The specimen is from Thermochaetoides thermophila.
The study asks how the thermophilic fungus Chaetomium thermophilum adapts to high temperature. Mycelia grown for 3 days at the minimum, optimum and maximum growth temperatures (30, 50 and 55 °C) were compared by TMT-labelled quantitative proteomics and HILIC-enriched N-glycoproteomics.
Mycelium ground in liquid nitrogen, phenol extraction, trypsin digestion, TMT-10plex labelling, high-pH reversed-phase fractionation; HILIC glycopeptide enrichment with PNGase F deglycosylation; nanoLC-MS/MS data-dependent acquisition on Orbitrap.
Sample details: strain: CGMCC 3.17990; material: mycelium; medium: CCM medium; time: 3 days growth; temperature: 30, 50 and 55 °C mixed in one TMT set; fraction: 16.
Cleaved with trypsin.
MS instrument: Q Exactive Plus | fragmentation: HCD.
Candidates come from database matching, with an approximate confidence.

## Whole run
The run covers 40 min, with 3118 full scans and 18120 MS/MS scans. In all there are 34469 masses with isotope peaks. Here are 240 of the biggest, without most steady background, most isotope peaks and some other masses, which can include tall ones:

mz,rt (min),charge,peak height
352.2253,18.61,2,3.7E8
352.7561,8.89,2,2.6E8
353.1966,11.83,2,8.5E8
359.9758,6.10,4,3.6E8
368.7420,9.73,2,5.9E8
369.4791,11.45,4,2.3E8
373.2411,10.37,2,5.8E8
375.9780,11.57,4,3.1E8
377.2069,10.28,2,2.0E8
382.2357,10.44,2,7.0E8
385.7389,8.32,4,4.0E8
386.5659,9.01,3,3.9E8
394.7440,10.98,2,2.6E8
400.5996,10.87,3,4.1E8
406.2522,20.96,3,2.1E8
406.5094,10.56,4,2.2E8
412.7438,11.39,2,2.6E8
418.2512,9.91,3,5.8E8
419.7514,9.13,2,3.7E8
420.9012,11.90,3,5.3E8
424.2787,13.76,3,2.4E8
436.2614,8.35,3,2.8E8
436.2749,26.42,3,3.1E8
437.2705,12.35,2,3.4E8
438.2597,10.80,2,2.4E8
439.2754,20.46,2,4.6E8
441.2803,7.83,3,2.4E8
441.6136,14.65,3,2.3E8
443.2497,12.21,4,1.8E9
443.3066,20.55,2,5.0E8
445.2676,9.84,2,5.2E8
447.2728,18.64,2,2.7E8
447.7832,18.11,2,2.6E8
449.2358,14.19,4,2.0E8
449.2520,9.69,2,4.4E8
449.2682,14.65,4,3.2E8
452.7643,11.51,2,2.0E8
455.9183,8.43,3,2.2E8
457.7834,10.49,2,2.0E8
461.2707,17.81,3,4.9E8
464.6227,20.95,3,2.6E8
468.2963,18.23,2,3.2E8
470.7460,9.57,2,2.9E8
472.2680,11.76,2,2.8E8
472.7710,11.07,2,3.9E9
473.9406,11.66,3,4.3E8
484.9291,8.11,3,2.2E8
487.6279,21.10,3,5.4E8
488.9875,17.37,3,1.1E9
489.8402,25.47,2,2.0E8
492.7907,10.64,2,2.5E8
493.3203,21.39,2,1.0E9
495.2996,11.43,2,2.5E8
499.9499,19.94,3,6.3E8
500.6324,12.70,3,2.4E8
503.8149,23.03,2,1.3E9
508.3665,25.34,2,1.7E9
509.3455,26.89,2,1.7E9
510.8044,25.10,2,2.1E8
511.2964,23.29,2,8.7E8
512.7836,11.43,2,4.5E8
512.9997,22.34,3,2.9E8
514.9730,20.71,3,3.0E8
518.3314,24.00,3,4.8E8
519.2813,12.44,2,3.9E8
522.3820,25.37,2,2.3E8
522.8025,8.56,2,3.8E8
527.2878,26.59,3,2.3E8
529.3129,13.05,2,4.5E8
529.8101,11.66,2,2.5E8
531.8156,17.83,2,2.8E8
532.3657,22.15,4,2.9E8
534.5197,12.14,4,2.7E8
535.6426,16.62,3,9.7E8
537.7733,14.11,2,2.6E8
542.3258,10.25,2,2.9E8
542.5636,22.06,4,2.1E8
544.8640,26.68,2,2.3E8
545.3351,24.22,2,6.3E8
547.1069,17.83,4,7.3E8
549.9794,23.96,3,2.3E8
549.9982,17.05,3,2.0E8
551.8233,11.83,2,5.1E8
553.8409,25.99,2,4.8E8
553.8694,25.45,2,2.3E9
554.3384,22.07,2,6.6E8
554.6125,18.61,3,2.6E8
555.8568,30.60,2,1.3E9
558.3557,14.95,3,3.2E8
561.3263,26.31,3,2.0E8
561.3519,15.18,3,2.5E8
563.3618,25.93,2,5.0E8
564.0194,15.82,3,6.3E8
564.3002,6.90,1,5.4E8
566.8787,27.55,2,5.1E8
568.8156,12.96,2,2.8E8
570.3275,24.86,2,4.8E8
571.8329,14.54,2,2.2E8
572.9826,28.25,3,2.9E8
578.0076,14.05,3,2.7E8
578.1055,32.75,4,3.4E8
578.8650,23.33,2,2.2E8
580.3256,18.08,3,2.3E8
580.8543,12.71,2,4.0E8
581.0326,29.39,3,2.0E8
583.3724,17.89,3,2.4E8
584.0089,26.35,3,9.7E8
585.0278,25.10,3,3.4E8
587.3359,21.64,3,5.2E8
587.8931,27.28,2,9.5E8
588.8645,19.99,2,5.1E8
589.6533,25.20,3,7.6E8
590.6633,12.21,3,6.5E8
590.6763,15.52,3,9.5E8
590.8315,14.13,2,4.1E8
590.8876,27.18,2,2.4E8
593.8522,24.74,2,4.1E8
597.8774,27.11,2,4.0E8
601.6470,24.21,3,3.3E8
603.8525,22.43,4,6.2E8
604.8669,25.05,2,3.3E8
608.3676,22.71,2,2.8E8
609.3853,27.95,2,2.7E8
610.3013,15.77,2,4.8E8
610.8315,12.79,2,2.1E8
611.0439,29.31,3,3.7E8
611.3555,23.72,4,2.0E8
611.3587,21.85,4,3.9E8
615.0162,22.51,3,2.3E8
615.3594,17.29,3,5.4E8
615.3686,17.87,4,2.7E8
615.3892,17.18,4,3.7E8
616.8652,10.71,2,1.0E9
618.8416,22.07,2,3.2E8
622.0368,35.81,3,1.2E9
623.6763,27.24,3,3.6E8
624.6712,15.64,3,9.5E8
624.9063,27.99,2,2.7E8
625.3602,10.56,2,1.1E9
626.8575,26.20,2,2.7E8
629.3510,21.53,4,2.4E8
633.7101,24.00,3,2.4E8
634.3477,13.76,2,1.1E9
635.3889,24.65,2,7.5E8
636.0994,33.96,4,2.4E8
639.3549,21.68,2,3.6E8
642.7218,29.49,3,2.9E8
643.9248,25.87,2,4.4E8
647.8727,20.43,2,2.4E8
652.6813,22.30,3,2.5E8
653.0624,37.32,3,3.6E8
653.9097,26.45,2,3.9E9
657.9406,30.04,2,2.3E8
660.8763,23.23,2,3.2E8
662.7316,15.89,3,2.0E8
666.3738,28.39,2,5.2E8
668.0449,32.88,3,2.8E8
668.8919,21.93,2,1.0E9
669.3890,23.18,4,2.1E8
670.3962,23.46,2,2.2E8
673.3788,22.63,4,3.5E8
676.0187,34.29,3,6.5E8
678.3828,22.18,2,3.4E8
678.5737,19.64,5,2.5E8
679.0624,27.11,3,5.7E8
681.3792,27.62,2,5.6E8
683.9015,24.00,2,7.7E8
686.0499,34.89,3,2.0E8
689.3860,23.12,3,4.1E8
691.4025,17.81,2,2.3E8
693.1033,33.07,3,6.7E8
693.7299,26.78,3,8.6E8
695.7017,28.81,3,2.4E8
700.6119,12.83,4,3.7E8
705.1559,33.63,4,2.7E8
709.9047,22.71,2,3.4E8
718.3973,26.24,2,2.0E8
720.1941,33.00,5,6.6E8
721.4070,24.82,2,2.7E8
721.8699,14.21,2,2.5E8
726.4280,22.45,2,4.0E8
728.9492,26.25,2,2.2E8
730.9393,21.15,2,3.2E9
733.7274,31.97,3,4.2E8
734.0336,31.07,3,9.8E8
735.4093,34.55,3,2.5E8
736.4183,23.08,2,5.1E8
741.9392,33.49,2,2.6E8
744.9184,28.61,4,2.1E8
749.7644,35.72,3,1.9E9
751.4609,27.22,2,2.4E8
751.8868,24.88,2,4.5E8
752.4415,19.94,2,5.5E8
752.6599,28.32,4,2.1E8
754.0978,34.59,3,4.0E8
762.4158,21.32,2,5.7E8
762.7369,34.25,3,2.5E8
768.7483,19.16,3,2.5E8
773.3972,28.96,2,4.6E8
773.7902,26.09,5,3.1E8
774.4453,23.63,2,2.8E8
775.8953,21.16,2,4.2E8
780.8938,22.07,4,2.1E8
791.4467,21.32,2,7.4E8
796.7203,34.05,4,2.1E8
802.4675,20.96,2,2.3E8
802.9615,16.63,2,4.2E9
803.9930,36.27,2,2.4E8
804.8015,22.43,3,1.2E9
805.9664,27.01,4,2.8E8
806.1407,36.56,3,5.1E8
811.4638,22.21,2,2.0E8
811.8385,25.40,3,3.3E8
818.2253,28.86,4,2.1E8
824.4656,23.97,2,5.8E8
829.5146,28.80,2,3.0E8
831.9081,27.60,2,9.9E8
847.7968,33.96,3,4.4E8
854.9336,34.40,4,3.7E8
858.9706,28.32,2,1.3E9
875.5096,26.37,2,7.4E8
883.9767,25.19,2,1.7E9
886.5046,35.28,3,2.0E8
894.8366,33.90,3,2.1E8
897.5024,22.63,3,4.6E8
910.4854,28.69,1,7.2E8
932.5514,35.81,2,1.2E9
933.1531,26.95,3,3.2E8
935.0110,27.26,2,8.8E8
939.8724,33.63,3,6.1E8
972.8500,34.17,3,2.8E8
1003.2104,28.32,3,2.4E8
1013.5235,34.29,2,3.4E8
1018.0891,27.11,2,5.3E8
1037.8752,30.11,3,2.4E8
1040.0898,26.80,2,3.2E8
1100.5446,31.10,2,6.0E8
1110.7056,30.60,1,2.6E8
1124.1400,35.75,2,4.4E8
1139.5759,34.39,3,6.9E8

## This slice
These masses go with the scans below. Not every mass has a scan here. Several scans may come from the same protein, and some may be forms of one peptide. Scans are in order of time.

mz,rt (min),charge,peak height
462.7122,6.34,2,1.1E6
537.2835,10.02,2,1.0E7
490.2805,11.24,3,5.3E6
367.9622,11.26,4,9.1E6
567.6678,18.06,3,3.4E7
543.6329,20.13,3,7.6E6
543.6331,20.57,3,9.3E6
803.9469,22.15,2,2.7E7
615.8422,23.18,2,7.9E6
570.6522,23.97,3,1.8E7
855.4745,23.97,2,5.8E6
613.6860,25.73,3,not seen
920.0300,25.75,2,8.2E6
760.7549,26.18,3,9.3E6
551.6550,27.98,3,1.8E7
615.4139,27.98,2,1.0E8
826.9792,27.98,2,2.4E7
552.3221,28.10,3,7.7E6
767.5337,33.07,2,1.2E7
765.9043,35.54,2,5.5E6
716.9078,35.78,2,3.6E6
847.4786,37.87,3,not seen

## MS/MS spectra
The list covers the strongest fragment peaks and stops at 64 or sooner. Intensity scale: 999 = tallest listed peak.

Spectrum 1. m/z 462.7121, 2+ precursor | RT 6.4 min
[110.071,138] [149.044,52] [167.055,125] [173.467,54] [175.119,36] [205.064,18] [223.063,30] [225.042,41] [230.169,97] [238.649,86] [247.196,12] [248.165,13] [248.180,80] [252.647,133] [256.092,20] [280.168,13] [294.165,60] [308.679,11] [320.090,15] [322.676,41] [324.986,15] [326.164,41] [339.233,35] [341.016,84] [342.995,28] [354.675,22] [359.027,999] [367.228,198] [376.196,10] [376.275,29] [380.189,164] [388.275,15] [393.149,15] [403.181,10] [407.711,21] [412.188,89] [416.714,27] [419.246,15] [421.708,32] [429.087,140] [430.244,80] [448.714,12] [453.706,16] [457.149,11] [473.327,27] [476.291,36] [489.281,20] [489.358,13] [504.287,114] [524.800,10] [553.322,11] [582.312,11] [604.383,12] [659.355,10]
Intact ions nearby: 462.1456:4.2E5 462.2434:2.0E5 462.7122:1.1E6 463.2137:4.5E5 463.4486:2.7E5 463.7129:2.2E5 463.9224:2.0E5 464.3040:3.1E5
Fragment ions: -
Assignment: unknown

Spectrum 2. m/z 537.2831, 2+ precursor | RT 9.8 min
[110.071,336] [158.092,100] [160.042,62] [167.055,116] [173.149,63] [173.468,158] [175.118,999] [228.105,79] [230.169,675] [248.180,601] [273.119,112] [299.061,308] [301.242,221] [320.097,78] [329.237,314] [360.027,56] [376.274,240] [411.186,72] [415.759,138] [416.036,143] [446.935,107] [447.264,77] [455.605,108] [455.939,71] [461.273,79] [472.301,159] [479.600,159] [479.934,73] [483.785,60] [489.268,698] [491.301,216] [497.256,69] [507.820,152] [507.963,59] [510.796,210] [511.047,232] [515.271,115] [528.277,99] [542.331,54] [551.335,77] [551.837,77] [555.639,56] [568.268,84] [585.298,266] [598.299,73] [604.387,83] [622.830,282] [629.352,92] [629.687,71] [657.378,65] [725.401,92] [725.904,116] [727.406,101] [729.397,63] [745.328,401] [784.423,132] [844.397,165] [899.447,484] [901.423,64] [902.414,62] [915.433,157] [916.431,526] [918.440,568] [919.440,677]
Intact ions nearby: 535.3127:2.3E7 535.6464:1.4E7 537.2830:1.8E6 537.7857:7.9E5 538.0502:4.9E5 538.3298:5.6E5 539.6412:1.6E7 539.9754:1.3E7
Fragment ions: [(158.092, "y1-NH3"), (175.118, "y1"), (230.169, "tag ion"), (273.119, "y2-NH3"), (301.242, "a1"), (329.237, "b1"), (411.186, "internal PPTD"), (461.273, "a2"), (489.268, "b2"), (528.277, "precursor-H2O++"), (568.268, "y5-NH3"), (585.298, "y5"), (745.328, "y6"), (784.423, "b5"), (899.447, "b6")]
Assignment: (tmt)-VC(cam)PPTDR
Estimated probability: 85%
Protein: NAD(+) diphosphatase (CTHT_0023570, G0S500, Chaetomium thermophilum)

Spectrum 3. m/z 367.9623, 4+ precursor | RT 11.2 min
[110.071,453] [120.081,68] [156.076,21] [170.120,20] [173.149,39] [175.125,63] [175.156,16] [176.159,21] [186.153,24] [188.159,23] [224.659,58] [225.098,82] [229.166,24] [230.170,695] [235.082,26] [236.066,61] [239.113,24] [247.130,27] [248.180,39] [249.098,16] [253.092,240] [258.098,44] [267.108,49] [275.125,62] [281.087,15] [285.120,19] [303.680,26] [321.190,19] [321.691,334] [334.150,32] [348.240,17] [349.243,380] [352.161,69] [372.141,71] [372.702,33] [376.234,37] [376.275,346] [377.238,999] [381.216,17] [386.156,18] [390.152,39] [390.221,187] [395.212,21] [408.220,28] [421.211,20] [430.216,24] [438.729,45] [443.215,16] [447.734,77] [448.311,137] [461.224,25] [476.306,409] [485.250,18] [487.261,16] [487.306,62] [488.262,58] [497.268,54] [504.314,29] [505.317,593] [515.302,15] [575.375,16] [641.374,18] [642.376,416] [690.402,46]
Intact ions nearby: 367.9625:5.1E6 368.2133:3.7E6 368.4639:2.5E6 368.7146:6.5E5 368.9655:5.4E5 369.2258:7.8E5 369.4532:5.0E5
Fragment ions: [(110.071, "Imm-H"), (120.081, "Imm-F"), (225.098, "internal DH-CO"), (230.170, "tag ion"), (239.113, "internal HE-CO"), (247.130, "internal HH-CO"), (249.098, "internal HE-H2O"), (253.092, "internal DH"), (267.108, "internal HE"), (275.125, "internal HH"), (321.691, "y3++"), (349.243, "a1"), (352.161, "internal VDH"), (376.275, "y1"), (377.238, "b1"), (381.216, "y4-H2O++"), (390.152, "internal DHH"), (390.221, "y4++"), (438.729, "y5-H2O++"), (447.734, "y5++"), (448.311, "a2"), (476.306, "b2"), (487.306, "y2-H2O"), (488.262, "y6-H2O++"), (497.268, "y6++"), (505.317, "y2"), (575.375, "b3"), (642.376, "y3"), (690.402, "b4")]
Assignment: (tmt)-FVVDHHEK(tmt)
Estimated probability: 99%
Protein: Mob1 family protein (CTHT_0033030, G0S5I0, Chaetomium thermophilum)

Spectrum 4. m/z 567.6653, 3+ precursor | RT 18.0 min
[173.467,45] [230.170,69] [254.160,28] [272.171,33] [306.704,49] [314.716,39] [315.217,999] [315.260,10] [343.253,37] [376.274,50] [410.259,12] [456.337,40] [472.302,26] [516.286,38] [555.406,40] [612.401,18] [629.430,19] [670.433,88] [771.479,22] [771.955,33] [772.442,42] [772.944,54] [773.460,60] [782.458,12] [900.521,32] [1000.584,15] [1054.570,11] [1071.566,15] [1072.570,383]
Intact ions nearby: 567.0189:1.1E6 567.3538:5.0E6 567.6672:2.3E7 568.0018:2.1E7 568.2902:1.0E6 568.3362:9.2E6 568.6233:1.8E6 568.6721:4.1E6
Fragment ions: [(230.170, "tag ion"), (254.160, "internal PR"), (306.704, "y3-NH3++"), (315.217, "y3++"), (315.260, "a1"), (343.253, "b1"), (376.274, "y1"), (456.337, "b2"), (516.286, "y7++"), (555.406, "b3"), (612.401, "y3-NH3"), (629.430, "y3"), (670.433, "b4"), (771.479, "b5"), (900.521, "b6"), (1072.570, "b8")]
Assignment: (tmt)-LLVDTEGDPRK(tmt)
Estimated probability: 90%
Protein: Uncharacterized protein (CTHT_0007790, G0RYT1, Chaetomium thermophilum)

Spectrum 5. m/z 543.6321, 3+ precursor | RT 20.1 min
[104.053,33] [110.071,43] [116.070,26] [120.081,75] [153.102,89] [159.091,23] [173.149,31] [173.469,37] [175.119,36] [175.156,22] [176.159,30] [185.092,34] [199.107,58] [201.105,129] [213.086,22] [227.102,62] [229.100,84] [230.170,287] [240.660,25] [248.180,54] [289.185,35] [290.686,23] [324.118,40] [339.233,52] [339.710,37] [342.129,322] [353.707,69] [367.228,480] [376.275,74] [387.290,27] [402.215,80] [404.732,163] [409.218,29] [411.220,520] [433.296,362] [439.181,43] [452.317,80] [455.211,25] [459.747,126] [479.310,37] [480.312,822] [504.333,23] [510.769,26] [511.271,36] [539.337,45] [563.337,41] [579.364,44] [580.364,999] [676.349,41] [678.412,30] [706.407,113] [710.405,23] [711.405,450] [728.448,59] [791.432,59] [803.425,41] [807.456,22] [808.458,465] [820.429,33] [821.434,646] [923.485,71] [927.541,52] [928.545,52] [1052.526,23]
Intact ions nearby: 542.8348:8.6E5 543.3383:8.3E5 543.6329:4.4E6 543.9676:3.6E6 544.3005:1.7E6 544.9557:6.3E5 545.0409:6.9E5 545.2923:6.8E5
Fragment ions: -
Assignment: no confident match

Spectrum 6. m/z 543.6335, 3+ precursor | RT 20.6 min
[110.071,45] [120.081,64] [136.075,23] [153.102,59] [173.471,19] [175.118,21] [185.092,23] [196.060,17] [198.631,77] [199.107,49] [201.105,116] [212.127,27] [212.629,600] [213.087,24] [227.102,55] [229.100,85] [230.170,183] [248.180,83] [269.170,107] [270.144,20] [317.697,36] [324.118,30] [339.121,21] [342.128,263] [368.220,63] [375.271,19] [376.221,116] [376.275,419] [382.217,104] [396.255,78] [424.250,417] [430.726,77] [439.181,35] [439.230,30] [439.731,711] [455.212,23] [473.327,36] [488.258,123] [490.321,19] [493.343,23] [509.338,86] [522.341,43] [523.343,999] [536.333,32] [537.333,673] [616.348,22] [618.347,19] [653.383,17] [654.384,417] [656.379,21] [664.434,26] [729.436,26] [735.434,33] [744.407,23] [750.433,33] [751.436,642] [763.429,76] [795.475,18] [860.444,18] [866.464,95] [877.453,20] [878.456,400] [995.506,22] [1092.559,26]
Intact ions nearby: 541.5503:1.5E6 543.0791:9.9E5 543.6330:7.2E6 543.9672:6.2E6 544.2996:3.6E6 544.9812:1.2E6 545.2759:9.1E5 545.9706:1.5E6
Fragment ions: [(110.071, "Imm-H"), (120.081, "Imm-F"), (185.092, "internal DP-CO"), (199.107, "internal PE-CO"), (201.105, "internal PM-CO"), (212.629, "b1++"), (213.087, "internal DP"), (227.102, "internal PE"), (229.100, "internal PM"), (230.170, "tag ion"), (269.170, "b2++"), (317.697, "b3++"), (324.118, "internal PED-H2O"), (342.128, "internal PED"), (376.221, "y4++"), (376.275, "y1"), (382.217, "b4++"), (396.255, "a1"), (424.250, "b1"), (430.726, "b5-H2O++"), (439.181, "internal PEDP"), (439.731, "b5++"), (455.212, "internal LPED"), (488.258, "b6++"), (509.338, "a2"), (523.343, "y2"), (537.333, "b2"), (654.384, "y3"), (735.434, "a4"), (751.436, "y4"), (763.429, "b4"), (860.444, "b5-H2O"), (866.464, "y5"), (878.456, "b5"), (995.506, "y6"), (1092.559, "y7")]
Assignment: (tmt)-H(cam)LPEDPMFK(tmt)
Estimated probability: 90%
Protein: Citrate synthase (CTHT_0008530, G0S029, Chaetomium thermophilum)

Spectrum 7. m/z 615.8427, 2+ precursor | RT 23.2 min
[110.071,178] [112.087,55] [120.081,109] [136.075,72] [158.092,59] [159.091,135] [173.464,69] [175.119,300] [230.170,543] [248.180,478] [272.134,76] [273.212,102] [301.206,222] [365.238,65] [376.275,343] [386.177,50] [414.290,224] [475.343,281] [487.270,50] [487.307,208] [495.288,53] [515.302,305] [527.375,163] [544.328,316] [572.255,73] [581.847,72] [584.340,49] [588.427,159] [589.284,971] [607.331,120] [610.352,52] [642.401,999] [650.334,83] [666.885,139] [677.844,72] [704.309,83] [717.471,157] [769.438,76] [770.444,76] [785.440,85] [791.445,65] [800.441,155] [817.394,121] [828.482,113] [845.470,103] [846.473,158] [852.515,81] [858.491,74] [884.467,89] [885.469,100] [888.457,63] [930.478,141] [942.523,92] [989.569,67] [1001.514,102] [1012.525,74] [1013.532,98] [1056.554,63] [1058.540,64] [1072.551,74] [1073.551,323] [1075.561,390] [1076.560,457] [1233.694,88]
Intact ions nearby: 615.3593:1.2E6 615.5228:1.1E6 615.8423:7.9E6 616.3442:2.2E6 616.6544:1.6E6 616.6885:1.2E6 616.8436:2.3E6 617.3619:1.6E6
Fragment ions: [(112.087, "Imm-R-NH3"), (158.092, "y1-NH3"), (159.091, "Imm-W"), (175.119, "y1"), (230.170, "tag ion"), (272.134, "y2-NH3"), (273.212, "a1"), (301.206, "b1"), (386.177, "y3-NH3"), (414.290, "b2"), (527.375, "b3"), (572.255, "y4-NH3"), (589.284, "y4"), (607.331, "precursor-NH3++"), (642.401, "b4"), (704.309, "y5"), (817.394, "y6"), (828.482, "b5"), (930.478, "y7"), (942.523, "b6")]
Assignment: (tmt)-ALIDWNNR
Estimated probability: 99%
Protein: NAD(+) diphosphatase (CTHT_0023570, G0S500, Chaetomium thermophilum)
Another precursor seems to contribute: (tmt)-SGIGPQDQLEIVK(tmt) [z=3] - y1 376.275, y2 475.343, b3 487.307, b4 544.328, y3 588.427, y4 717.471, b6 769.438, b7 884.467, b8 1012.525

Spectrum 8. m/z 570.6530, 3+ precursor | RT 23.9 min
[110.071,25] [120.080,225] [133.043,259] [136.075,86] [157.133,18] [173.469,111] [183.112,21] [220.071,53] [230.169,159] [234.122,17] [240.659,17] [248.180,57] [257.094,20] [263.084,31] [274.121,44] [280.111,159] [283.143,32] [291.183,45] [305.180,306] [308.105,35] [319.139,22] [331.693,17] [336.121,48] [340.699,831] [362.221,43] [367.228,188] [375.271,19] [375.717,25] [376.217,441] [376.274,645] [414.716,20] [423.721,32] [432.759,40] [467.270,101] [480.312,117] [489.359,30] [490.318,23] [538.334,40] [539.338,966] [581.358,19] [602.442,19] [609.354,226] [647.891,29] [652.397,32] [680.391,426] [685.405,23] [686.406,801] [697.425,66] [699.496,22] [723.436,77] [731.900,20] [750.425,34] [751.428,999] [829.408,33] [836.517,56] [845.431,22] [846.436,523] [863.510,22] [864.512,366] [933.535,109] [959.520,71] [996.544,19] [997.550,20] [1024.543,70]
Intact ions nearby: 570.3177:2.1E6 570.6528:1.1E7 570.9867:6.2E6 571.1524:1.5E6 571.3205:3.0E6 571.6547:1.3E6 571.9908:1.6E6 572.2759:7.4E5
Fragment ions: [(110.071, "Imm-H"), (120.080, "Imm-F"), (133.043, "Imm-C(cam)"), (136.075, "Imm-Y"), (230.169, "tag ion"), (240.659, "b2++"), (274.121, "internal LC(cam)"), (280.111, "internal C(cam)F-CO"), (305.180, "b3++"), (308.105, "internal C(cam)F"), (331.693, "b4-H2O++"), (340.699, "b4++"), (367.228, "b1"), (376.217, "b5++"), (376.274, "y1"), (423.721, "y4++"), (432.759, "b6++"), (480.312, "b2"), (539.338, "y2"), (581.358, "a3"), (609.354, "b3"), (652.397, "a4"), (680.391, "b4"), (686.406, "y3"), (723.436, "a5"), (751.428, "b5"), (829.408, "y4-NH3"), (836.517, "a6"), (846.436, "y4"), (864.512, "b6"), (959.520, "y5"), (996.544, "a7"), (997.550, "a7 isotope"), (1024.543, "b7")]
Assignment: (tmt)-HLEAALC(cam)FYK(tmt)
Estimated probability: 99%
Protein: Mitochondrial import receptor subunit TOM20 (CTHT_0034620, G0S6E4, Chaetomium thermophilum)

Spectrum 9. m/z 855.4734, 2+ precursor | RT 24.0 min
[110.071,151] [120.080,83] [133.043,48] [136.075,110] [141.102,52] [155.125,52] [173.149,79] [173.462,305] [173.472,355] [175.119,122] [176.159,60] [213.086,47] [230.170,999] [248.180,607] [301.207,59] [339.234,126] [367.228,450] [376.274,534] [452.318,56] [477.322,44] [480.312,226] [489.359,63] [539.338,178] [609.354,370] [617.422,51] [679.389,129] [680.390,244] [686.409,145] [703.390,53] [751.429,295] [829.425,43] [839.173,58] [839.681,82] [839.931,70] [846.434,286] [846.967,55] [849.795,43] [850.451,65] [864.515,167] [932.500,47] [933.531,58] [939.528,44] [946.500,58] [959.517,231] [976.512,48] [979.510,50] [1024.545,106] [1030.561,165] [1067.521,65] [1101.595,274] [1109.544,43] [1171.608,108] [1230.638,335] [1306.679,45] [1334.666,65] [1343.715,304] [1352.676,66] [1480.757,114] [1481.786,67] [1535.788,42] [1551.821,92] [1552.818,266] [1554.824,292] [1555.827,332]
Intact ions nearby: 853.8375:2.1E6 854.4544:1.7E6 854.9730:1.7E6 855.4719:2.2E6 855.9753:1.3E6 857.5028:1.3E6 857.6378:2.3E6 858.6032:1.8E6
Same neutral mass as scan 8, at another charge and at about the same time. Recurring here: scan 8's b5, b6, b7, y1, y2, y3, y4 and y5.
Fragment ions: [(110.071, "Imm-H"), (120.080, "Imm-F"), (133.043, "Imm-C(cam)"), (136.075, "Imm-Y"), (230.170, "tag ion"), (339.234, "a1"), (367.228, "b1"), (376.274, "y1"), (452.318, "a2"), (480.312, "b2"), (539.338, "y2"), (609.354, "b3"), (680.390, "b4"), (686.409, "y3"), (751.429, "b5"), (846.434, "y4"), (846.967, "precursor-NH3++"), (864.515, "b6"), (959.517, "y5"), (1024.545, "b7"), (1030.561, "y6"), (1101.595, "y7"), (1171.608, "b8"), (1230.638, "y8"), (1306.679, "a9"), (1334.666, "b9"), (1343.715, "y9")]
Assignment: (tmt)-HLEAALC(cam)FYK(tmt)
Estimated probability: 99%
Protein: Mitochondrial import receptor subunit TOM20 (CTHT_0034620, G0S6E4, Chaetomium thermophilum)

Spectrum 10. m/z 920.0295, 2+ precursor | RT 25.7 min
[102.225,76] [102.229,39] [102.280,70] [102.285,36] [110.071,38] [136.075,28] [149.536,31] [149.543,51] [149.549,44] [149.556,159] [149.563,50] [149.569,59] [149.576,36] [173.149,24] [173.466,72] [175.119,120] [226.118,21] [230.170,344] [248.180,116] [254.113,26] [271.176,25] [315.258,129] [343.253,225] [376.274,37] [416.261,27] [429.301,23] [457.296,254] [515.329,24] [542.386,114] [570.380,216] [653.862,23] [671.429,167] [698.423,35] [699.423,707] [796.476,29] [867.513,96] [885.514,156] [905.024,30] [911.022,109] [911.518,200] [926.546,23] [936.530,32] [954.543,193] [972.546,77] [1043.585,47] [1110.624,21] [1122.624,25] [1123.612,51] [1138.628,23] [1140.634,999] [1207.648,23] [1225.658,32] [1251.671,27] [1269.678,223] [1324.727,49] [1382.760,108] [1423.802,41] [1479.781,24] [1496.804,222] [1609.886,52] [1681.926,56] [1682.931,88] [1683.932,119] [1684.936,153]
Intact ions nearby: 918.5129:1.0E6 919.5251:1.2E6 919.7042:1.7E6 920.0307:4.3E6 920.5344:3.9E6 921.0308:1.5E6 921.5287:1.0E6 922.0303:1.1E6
Fragment ions: [(175.119, "y1"), (230.170, "tag ion"), (271.176, "y2-NH3"), (315.258, "a1"), (343.253, "b1"), (416.261, "y3"), (429.301, "a2"), (457.296, "b2"), (515.329, "y4"), (542.386, "a3"), (570.380, "b3"), (671.429, "a4"), (699.423, "b4"), (796.476, "b5"), (867.513, "b6"), (885.514, "y8"), (911.022, "precursor-H2O++"), (911.518, "precursor-NH3++"), (926.546, "a7"), (936.530, "b7-H2O"), (954.543, "b7"), (972.546, "y9"), (1043.585, "y10"), (1122.624, "y11-H2O"), (1123.612, "y11-NH3"), (1138.628, "b9"), (1140.634, "y11"), (1207.648, "b10-H2O"), (1225.658, "b10"), (1251.671, "y12-H2O"), (1269.678, "y12"), (1324.727, "b11"), (1382.760, "y13"), (1423.802, "b12"), (1479.781, "y14-NH3"), (1496.804, "y14")]
Assignment: (tmt)-LNLEPASPSSVVQLR
Estimated probability: 99%
Protein: Nucleoporin NUP120 (NUP120, G0S0E7, Chaetomium thermophilum)

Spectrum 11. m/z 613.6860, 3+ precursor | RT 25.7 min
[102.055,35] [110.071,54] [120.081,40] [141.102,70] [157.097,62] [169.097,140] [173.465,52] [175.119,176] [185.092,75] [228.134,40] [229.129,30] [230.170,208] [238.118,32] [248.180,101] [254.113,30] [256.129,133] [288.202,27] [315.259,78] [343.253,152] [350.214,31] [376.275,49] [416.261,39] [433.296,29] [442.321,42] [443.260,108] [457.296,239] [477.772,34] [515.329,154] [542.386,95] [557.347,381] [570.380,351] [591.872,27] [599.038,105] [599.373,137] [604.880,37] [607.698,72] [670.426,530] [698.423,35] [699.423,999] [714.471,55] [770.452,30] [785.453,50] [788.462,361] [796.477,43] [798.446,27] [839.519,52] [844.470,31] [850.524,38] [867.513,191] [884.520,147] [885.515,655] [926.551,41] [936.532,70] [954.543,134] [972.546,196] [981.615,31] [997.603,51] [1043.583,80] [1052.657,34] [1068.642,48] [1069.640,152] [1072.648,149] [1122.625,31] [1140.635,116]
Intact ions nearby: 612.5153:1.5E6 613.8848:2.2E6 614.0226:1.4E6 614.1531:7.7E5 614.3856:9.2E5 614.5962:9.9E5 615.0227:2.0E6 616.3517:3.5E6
Same neutral mass as scan 10, at another charge and at about the same time. The peaks in common include scan 10's b7, y1, y3, y4, y8, y9, y10 and y11.
Fragment ions: [(102.055, "Imm-E"), (141.102, "internal PA-CO"), (157.097, "internal SP-CO"), (169.097, "internal PA"), (175.119, "y1"), (185.092, "internal SP"), (228.134, "internal NL"), (230.170, "tag ion"), (238.118, "internal PAS-H2O"), (256.129, "internal PAS"), (288.202, "y2"), (315.259, "a1"), (343.253, "b1"), (416.261, "y3"), (443.260, "y8++"), (457.296, "b2"), (477.772, "y9-H2O++"), (515.329, "y4"), (542.386, "a3"), (570.380, "b3"), (699.423, "b4"), (770.452, "y7-H2O"), (788.462, "y7"), (796.477, "b5"), (839.519, "a6"), (867.513, "b6"), (885.515, "y8"), (926.551, "a7"), (936.532, "b7-H2O"), (954.543, "b7"), (972.546, "y9"), (1043.583, "y10"), (1122.625, "y11-H2O"), (1140.635, "y11")]
Assignment: (tmt)-LNLEPASPSSVVQLR
Estimated probability: 99%
Protein: Nucleoporin NUP120 (NUP120, G0S0E7, Chaetomium thermophilum)

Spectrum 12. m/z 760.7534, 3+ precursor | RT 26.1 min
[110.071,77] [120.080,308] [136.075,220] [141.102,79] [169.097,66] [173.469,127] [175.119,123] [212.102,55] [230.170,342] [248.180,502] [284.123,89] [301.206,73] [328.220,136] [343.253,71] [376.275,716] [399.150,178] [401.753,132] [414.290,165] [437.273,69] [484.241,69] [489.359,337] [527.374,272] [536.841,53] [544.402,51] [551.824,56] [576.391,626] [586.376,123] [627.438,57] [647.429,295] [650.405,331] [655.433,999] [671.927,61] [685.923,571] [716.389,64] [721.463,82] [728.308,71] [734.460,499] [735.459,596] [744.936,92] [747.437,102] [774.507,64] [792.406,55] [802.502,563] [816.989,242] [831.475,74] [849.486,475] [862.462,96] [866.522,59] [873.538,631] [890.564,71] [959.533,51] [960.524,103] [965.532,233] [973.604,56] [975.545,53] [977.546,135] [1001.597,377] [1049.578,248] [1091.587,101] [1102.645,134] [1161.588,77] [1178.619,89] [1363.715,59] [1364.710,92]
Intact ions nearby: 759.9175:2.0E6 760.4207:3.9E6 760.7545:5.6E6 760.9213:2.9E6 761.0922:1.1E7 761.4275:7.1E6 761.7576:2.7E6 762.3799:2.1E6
Fragment ions: [(120.080, "Imm-F"), (230.170, "tag ion"), (343.253, "b1"), (376.275, "y1"), (414.290, "b2"), (489.359, "y2"), (527.374, "b3"), (576.391, "y3"), (627.438, "a4"), (647.429, "y4"), (655.433, "b4"), (734.460, "y5"), (774.507, "a5"), (802.502, "b5"), (831.475, "y6-H2O"), (849.486, "y6"), (873.538, "b6"), (959.533, "y7-H2O"), (960.524, "y7-NH3"), (973.604, "a7"), (977.546, "y7"), (1001.597, "b7"), (1091.587, "y8"), (1102.645, "b8"), (1161.588, "y9-NH3"), (1178.619, "y9")]
Assignment: (tmt)-LALQFAQTSNQDSASIK(tmt)
Estimated probability: 99%
Protein: Nucleoporin NUP120 (NUP120, G0S0E7, Chaetomium thermophilum)

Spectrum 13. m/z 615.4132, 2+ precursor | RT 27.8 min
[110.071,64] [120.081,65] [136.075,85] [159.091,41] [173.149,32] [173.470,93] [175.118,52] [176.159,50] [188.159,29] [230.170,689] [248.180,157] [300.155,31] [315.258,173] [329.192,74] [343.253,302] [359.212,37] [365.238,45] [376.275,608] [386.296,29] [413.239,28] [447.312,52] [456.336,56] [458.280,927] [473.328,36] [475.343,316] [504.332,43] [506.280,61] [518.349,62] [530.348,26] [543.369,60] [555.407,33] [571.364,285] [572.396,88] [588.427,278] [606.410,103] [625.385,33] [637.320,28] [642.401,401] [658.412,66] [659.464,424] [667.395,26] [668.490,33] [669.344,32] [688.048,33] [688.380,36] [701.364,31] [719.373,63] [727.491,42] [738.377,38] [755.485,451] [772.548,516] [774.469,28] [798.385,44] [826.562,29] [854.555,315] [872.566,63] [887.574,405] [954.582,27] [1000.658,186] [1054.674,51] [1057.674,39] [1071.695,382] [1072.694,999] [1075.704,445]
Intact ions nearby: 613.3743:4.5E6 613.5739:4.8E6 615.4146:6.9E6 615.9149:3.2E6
Fragment ions: [(230.170, "tag ion"), (300.155, "internal DIA"), (315.258, "a1"), (343.253, "b1"), (376.275, "y1"), (413.239, "internal DIAL"), (458.280, "b2"), (475.343, "y2"), (543.369, "a3"), (571.364, "b3"), (588.427, "y3"), (606.410, "precursor-H2O++"), (642.401, "b4"), (659.464, "y4"), (727.491, "a5"), (755.485, "b5"), (772.548, "y5"), (826.562, "a6"), (854.555, "b6"), (887.574, "y6")]
Assignment: (tmt)-LDIALVK(tmt)
Estimated probability: 99%
Protein: ATP phosphoribosyltransferase (CTHT_0059680, G0SET9, Chaetomium thermophilum)

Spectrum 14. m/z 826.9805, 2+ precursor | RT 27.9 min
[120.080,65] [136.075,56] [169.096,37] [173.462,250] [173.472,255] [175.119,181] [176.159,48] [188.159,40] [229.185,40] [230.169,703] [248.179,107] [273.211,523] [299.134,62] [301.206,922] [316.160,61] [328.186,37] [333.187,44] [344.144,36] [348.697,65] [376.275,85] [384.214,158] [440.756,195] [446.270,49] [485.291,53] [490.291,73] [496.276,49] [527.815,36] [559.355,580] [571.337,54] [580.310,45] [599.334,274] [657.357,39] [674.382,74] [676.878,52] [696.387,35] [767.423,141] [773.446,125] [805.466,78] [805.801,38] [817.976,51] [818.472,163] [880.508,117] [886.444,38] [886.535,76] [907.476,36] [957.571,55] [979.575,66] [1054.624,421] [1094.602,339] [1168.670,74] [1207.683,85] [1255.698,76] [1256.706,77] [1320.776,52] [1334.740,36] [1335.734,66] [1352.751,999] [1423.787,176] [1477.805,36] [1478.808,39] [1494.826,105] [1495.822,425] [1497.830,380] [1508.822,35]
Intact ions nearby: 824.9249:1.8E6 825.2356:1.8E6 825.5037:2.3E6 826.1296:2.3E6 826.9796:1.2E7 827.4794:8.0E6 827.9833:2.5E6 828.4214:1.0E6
Fragment ions: [(169.096, "internal PA"), (175.119, "y1"), (230.169, "tag ion"), (273.211, "a1"), (299.134, "internal PSN"), (301.206, "b1"), (316.160, "y3-NH3"), (328.186, "internal LVD"), (333.187, "y3"), (446.270, "y4"), (485.291, "b3"), (496.276, "internal PALVD"), (527.815, "y10++"), (559.355, "y5"), (571.337, "a4"), (580.310, "internal PSNPAL"), (599.334, "b4"), (657.357, "y6-NH3"), (674.382, "y6"), (676.878, "y13++"), (696.387, "b5"), (767.423, "b6"), (773.446, "y7"), (817.976, "precursor-H2O++"), (818.472, "precursor-NH3++"), (880.508, "b7"), (886.535, "y8"), (957.571, "y9"), (979.575, "b8"), (1054.624, "y10"), (1094.602, "b9"), (1168.670, "y11"), (1207.683, "b10"), (1255.698, "y12"), (1256.706, "y12 isotope"), (1320.776, "b11"), (1334.740, "y13-H2O"), (1335.734, "y13-NH3"), (1352.751, "y13")]
Assignment: (tmt)-APSNPALVDLIASR
Estimated probability: 99%
Protein: ATP phosphoribosyltransferase (CTHT_0059680, G0SET9, Chaetomium thermophilum)

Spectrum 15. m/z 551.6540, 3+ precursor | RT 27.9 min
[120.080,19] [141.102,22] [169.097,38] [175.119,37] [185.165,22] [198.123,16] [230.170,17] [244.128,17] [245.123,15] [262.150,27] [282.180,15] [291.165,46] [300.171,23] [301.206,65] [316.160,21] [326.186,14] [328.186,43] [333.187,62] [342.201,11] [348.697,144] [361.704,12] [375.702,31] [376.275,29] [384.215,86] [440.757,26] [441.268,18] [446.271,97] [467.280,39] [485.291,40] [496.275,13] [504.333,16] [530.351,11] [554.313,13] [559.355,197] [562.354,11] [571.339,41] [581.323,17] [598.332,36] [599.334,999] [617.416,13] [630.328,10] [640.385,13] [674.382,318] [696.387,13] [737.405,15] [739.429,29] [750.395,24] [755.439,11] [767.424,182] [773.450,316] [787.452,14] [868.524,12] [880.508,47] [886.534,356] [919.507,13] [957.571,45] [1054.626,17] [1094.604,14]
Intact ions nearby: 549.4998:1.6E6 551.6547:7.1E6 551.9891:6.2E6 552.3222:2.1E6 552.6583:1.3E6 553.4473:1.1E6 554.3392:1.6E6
The same neutral mass as scan 14, in a different charge state and at about the same time. The peaks in common include scan 14's y3, y4, y5, y6, y7, y8, y9 and y10.
Fragment ions: [(141.102, "internal PA-CO"), (169.097, "internal PA"), (175.119, "y1"), (230.170, "tag ion"), (245.123, "y2-NH3"), (262.150, "y2"), (282.180, "internal PAL"), (301.206, "b1"), (316.160, "y3-NH3"), (328.186, "internal LVD"), (333.187, "y3"), (342.201, "internal DLI"), (441.268, "internal LVDL"), (446.271, "y4"), (467.280, "b3-H2O"), (485.291, "b3"), (496.275, "internal PALVD"), (559.355, "y5"), (571.339, "a4"), (581.323, "b4-H2O"), (599.334, "b4"), (674.382, "y6"), (696.387, "b5"), (739.429, "a6"), (750.395, "b6-NH3"), (755.439, "y7-H2O"), (767.424, "b6"), (773.450, "y7"), (868.524, "y8-H2O"), (880.508, "b7"), (886.534, "y8"), (957.571, "y9"), (1054.626, "y10"), (1094.604, "b9")]
Assignment: (tmt)-APSNPALVDLIASR
Estimated probability: 99%
Protein: ATP phosphoribosyltransferase (CTHT_0059680, G0SET9, Chaetomium thermophilum)

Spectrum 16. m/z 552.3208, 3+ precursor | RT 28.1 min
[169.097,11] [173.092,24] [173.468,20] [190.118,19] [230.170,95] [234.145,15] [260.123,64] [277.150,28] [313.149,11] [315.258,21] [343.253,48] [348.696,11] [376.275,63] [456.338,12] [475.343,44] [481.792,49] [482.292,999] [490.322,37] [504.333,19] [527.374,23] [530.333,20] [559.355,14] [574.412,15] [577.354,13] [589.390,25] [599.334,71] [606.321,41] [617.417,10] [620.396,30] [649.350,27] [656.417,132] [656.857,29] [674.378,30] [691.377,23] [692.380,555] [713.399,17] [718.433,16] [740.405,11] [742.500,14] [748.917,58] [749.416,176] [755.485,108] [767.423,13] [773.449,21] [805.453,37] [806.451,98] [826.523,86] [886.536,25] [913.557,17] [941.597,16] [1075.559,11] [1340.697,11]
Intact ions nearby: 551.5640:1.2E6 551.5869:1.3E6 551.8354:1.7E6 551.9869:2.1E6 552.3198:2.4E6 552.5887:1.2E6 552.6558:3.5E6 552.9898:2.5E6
Fragment ions: [(230.170, "tag ion"), (559.355, "y5"), (599.334, "b4"), (674.378, "y6"), (749.416, "b6-H2O"), (767.423, "b6"), (773.449, "y7"), (886.536, "y8")]
Assignment: (tmt)-APSNPALVDLIASR isolated at M+2
Estimated probability: 75%
Protein: ATP phosphoribosyltransferase (CTHT_0059680, G0SET9, Chaetomium thermophilum), if the peptide is right

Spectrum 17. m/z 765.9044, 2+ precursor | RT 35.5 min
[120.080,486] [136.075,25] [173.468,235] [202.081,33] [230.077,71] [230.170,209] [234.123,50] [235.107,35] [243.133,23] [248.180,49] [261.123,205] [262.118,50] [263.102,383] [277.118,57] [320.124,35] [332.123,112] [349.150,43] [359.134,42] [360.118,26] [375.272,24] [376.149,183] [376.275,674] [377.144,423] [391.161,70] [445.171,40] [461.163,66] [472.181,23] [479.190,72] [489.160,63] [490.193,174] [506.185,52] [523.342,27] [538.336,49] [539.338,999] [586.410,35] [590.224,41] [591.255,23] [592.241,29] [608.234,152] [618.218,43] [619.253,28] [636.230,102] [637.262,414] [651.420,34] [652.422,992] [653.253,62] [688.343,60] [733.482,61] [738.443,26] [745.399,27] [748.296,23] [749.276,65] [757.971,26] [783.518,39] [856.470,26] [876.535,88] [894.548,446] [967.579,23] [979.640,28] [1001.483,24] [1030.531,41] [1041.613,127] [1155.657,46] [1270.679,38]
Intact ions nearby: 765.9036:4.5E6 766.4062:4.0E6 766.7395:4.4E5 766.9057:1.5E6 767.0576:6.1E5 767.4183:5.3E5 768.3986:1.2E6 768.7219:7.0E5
Fragment ions: [(120.080, "Imm-F"), (136.075, "Imm-Y"), (202.081, "internal DN-CO"), (230.077, "internal DN"), (230.170, "tag ion"), (234.123, "internal NF-CO"), (235.107, "internal FD-CO"), (243.133, "internal EI"), (261.123, "b2"), (262.118, "internal NF"), (263.102, "internal FD"), (277.118, "internal FE"), (376.149, "b3"), (376.275, "y1"), (377.144, "internal FDN"), (391.161, "internal NFE"), (472.181, "b4-H2O"), (490.193, "b4"), (506.185, "internal DNFE"), (539.338, "y2"), (619.253, "b5-H2O"), (637.262, "b5"), (652.422, "y3"), (748.296, "b6-H2O"), (749.276, "b6-NH3"), (876.535, "y5-H2O"), (894.548, "y5"), (1041.613, "y6"), (1155.657, "y7"), (1270.679, "y8")]
Assignment: (ac)-AFDNFEILYK(tmt)
Estimated probability: 99%
Protein: Nucleoporin NUP120 (NUP120, G0S0E7, Chaetomium thermophilum)

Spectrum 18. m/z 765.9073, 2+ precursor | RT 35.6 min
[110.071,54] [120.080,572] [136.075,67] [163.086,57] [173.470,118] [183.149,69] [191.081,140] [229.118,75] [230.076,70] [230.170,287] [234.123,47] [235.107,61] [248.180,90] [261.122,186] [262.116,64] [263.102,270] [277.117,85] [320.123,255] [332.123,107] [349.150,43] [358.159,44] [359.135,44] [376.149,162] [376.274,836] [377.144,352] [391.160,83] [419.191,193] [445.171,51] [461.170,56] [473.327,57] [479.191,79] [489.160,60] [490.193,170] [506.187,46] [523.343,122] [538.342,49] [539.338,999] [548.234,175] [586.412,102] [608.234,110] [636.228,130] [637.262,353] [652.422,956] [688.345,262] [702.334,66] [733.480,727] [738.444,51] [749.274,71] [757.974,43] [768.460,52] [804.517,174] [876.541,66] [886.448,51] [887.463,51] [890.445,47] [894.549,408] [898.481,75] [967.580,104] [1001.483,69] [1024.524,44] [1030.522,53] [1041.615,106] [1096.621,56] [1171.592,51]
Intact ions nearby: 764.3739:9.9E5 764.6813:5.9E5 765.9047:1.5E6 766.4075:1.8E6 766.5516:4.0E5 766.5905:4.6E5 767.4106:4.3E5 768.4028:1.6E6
The same precursor as scan 17 and at about the same time. Recurring here: scan 17's b3, b4, b5, y1, y2, y3, y5 and y6.
Fragment ions: [(120.080, "Imm-F"), (136.075, "Imm-Y"), (230.076, "internal DN"), (230.170, "tag ion"), (234.123, "internal NF-CO"), (235.107, "internal FD-CO"), (261.122, "b2"), (262.116, "internal NF"), (263.102, "internal FD"), (277.117, "internal FE"), (376.149, "b3"), (376.274, "y1"), (377.144, "internal FDN"), (391.160, "internal NFE"), (490.193, "b4"), (506.187, "internal DNFE"), (539.338, "y2"), (637.262, "b5"), (652.422, "y3"), (749.274, "b6-NH3"), (876.541, "y5-H2O"), (894.549, "y5"), (1041.615, "y6")]
Assignment: (ac)-AFDNFEILYK(tmt)
Estimated probability: 99%
Protein: Nucleoporin NUP120 (NUP120, G0S0E7, Chaetomium thermophilum)

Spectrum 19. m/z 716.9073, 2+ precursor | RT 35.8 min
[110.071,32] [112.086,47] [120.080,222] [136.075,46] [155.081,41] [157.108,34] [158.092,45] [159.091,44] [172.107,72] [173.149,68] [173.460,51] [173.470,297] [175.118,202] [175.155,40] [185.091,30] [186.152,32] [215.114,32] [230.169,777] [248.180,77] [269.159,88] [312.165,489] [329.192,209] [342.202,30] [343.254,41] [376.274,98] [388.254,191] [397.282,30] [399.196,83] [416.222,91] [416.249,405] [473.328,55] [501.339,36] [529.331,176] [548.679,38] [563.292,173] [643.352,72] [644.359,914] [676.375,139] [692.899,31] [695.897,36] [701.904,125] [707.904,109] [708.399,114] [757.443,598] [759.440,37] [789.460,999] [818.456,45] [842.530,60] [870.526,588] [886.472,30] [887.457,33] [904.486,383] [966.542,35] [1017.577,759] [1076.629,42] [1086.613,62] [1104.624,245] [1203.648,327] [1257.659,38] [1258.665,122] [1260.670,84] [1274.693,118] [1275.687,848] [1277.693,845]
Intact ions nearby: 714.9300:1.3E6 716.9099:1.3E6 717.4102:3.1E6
Fragment ions: [(112.086, "Imm-R-NH3"), (120.080, "Imm-F"), (155.081, "internal PG"), (157.108, "y1-H2O"), (158.092, "y1-NH3"), (159.091, "Imm-W"), (175.118, "y1"), (185.091, "internal SP"), (215.114, "y2-NH3"), (230.169, "tag ion"), (312.165, "y3-NH3"), (329.192, "y3"), (342.202, "internal LDL"), (388.254, "a1"), (399.196, "y4-NH3"), (416.222, "y4"), (416.249, "b1"), (501.339, "a2"), (529.331, "b2"), (563.292, "y5"), (644.359, "b3"), (676.375, "y6"), (707.904, "precursor-H2O++"), (708.399, "precursor-NH3++"), (757.443, "b4"), (789.460, "y7"), (842.530, "a5"), (870.526, "b5"), (886.472, "y8-H2O"), (887.457, "y8-NH3"), (904.486, "y8"), (1076.629, "a7"), (1086.613, "b7-H2O"), (1104.624, "b7")]
Assignment: (tmt)-WLDLIFSPGR
Estimated probability: 99%
Protein: Nucleoporin NUP120 (NUP120, G0S0E7, Chaetomium thermophilum)

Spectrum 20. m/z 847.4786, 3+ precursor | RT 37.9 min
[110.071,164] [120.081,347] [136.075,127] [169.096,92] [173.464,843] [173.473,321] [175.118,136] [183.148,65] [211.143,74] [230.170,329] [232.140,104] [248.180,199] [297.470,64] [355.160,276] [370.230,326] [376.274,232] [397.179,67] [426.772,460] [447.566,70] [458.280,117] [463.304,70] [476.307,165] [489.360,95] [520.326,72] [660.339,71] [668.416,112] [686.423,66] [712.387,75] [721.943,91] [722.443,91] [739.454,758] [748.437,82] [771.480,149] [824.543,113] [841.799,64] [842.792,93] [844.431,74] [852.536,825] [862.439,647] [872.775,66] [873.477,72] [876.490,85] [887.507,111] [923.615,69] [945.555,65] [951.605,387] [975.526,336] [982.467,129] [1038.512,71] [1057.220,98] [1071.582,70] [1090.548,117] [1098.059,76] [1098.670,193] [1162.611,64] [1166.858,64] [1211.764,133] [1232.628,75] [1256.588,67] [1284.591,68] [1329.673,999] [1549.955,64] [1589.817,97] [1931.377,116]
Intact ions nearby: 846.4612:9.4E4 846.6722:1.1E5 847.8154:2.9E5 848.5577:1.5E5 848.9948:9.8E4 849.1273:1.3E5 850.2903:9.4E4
Fragment ions: [(120.081, "Imm-F"), (169.096, "internal PA"), (175.118, "y1"), (183.148, "internal LP-CO"), (211.143, "internal LP"), (230.170, "tag ion"), (232.140, "y2"), (355.160, "internal PAAD"), (458.280, "b2"), (668.416, "b4"), (739.454, "b5"), (824.543, "a6"), (841.799, "precursor-NH3+++"), (844.431, "y8-H2O"), (852.536, "b6"), (862.439, "y8"), (923.615, "a7"), (951.605, "b7"), (975.526, "y9"), (1090.548, "y10"), (1098.670, "b8"), (1211.764, "b9"), (1232.628, "y12"), (1329.673, "y13"), (1589.817, "y15")]
Assignment: (tmt)-N(deam)LPIALVFLPAADIPTFVGEGR
Estimated probability: 95%
Protein: ATP phosphoribosyltransferase (CTHT_0059680, G0SET9, Chaetomium thermophilum)

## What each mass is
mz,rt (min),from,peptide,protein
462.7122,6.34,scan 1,unassigned,-
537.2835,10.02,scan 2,(tmt)-VC(cam)PPTDR,NAD(+) diphosphatase (G0S500)
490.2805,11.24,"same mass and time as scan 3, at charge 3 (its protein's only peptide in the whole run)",(tmt)-FVVDHHEK(tmt),Mob1 family protein (G0S5I0) (rests on one peptide)
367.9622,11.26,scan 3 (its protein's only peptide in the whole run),(tmt)-FVVDHHEK(tmt),Mob1 family protein (G0S5I0) (rests on one peptide)
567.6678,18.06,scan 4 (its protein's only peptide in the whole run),(tmt)-LLVDTEGDPRK(tmt),Uncharacterized protein (G0RYT1) (rests on one peptide)
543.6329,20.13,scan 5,unassigned,-
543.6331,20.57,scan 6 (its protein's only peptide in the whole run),(tmt)-H(cam)LPEDPMFK(tmt),Citrate synthase (G0S029) (rests on one peptide)
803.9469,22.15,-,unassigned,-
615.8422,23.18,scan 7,(tmt)-ALIDWNNR,NAD(+) diphosphatase (G0S500)
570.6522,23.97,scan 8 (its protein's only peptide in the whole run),(tmt)-HLEAALC(cam)FYK(tmt),Mitochondrial import receptor subunit TOM20 (G0S6E4) (rests on one peptide)
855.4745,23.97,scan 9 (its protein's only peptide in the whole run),(tmt)-HLEAALC(cam)FYK(tmt),Mitochondrial import receptor subunit TOM20 (G0S6E4) (rests on one peptide)
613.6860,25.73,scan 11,(tmt)-LNLEPASPSSVVQLR,NUP120
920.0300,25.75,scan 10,(tmt)-LNLEPASPSSVVQLR,NUP120
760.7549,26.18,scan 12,(tmt)-LALQFAQTSNQDSASIK(tmt),NUP120
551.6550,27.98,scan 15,(tmt)-APSNPALVDLIASR,ATP phosphoribosyltransferase (G0SET9)
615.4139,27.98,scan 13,(tmt)-LDIALVK(tmt),ATP phosphoribosyltransferase (G0SET9)
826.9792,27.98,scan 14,(tmt)-APSNPALVDLIASR,ATP phosphoribosyltransferase (G0SET9)
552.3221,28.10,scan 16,(tmt)-APSNPALVDLIASR isolated at M+2 (uncertain),"ATP phosphoribosyltransferase (G0SET9), if the peptide is right"
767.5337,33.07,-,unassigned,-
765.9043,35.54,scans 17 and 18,(ac)-AFDNFEILYK(tmt),NUP120
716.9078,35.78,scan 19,(tmt)-WLDLIFSPGR,NUP120
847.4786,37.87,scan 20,(tmt)-N(deam)LPIALVFLPAADIPTFVGEGR,ATP phosphoribosyltransferase (G0SET9)

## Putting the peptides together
- Scans 2 and 7: 2 peptides of NAD(+) diphosphatase (CTHT_0023570, G0S500, Chaetomium thermophilum). These scans cover residues 196-203 and 224-230 of its 414 residues.
- Scans 10, 11, 12, 17, 18 and 19: 4 peptides of Nucleoporin NUP120 (NUP120, G0S0E7, Chaetomium thermophilum). These scans cover residues 2-11, 15-29, 456-465 and 948-964 of its 1262 residues.
- Scans 13, 14, 15 and 20: 3 peptides of ATP phosphoribosyltransferase (CTHT_0059680, G0SET9, Chaetomium thermophilum). These scans cover residues 46-74 and 242-255 of its 336 residues. Scan 16 may belong here too.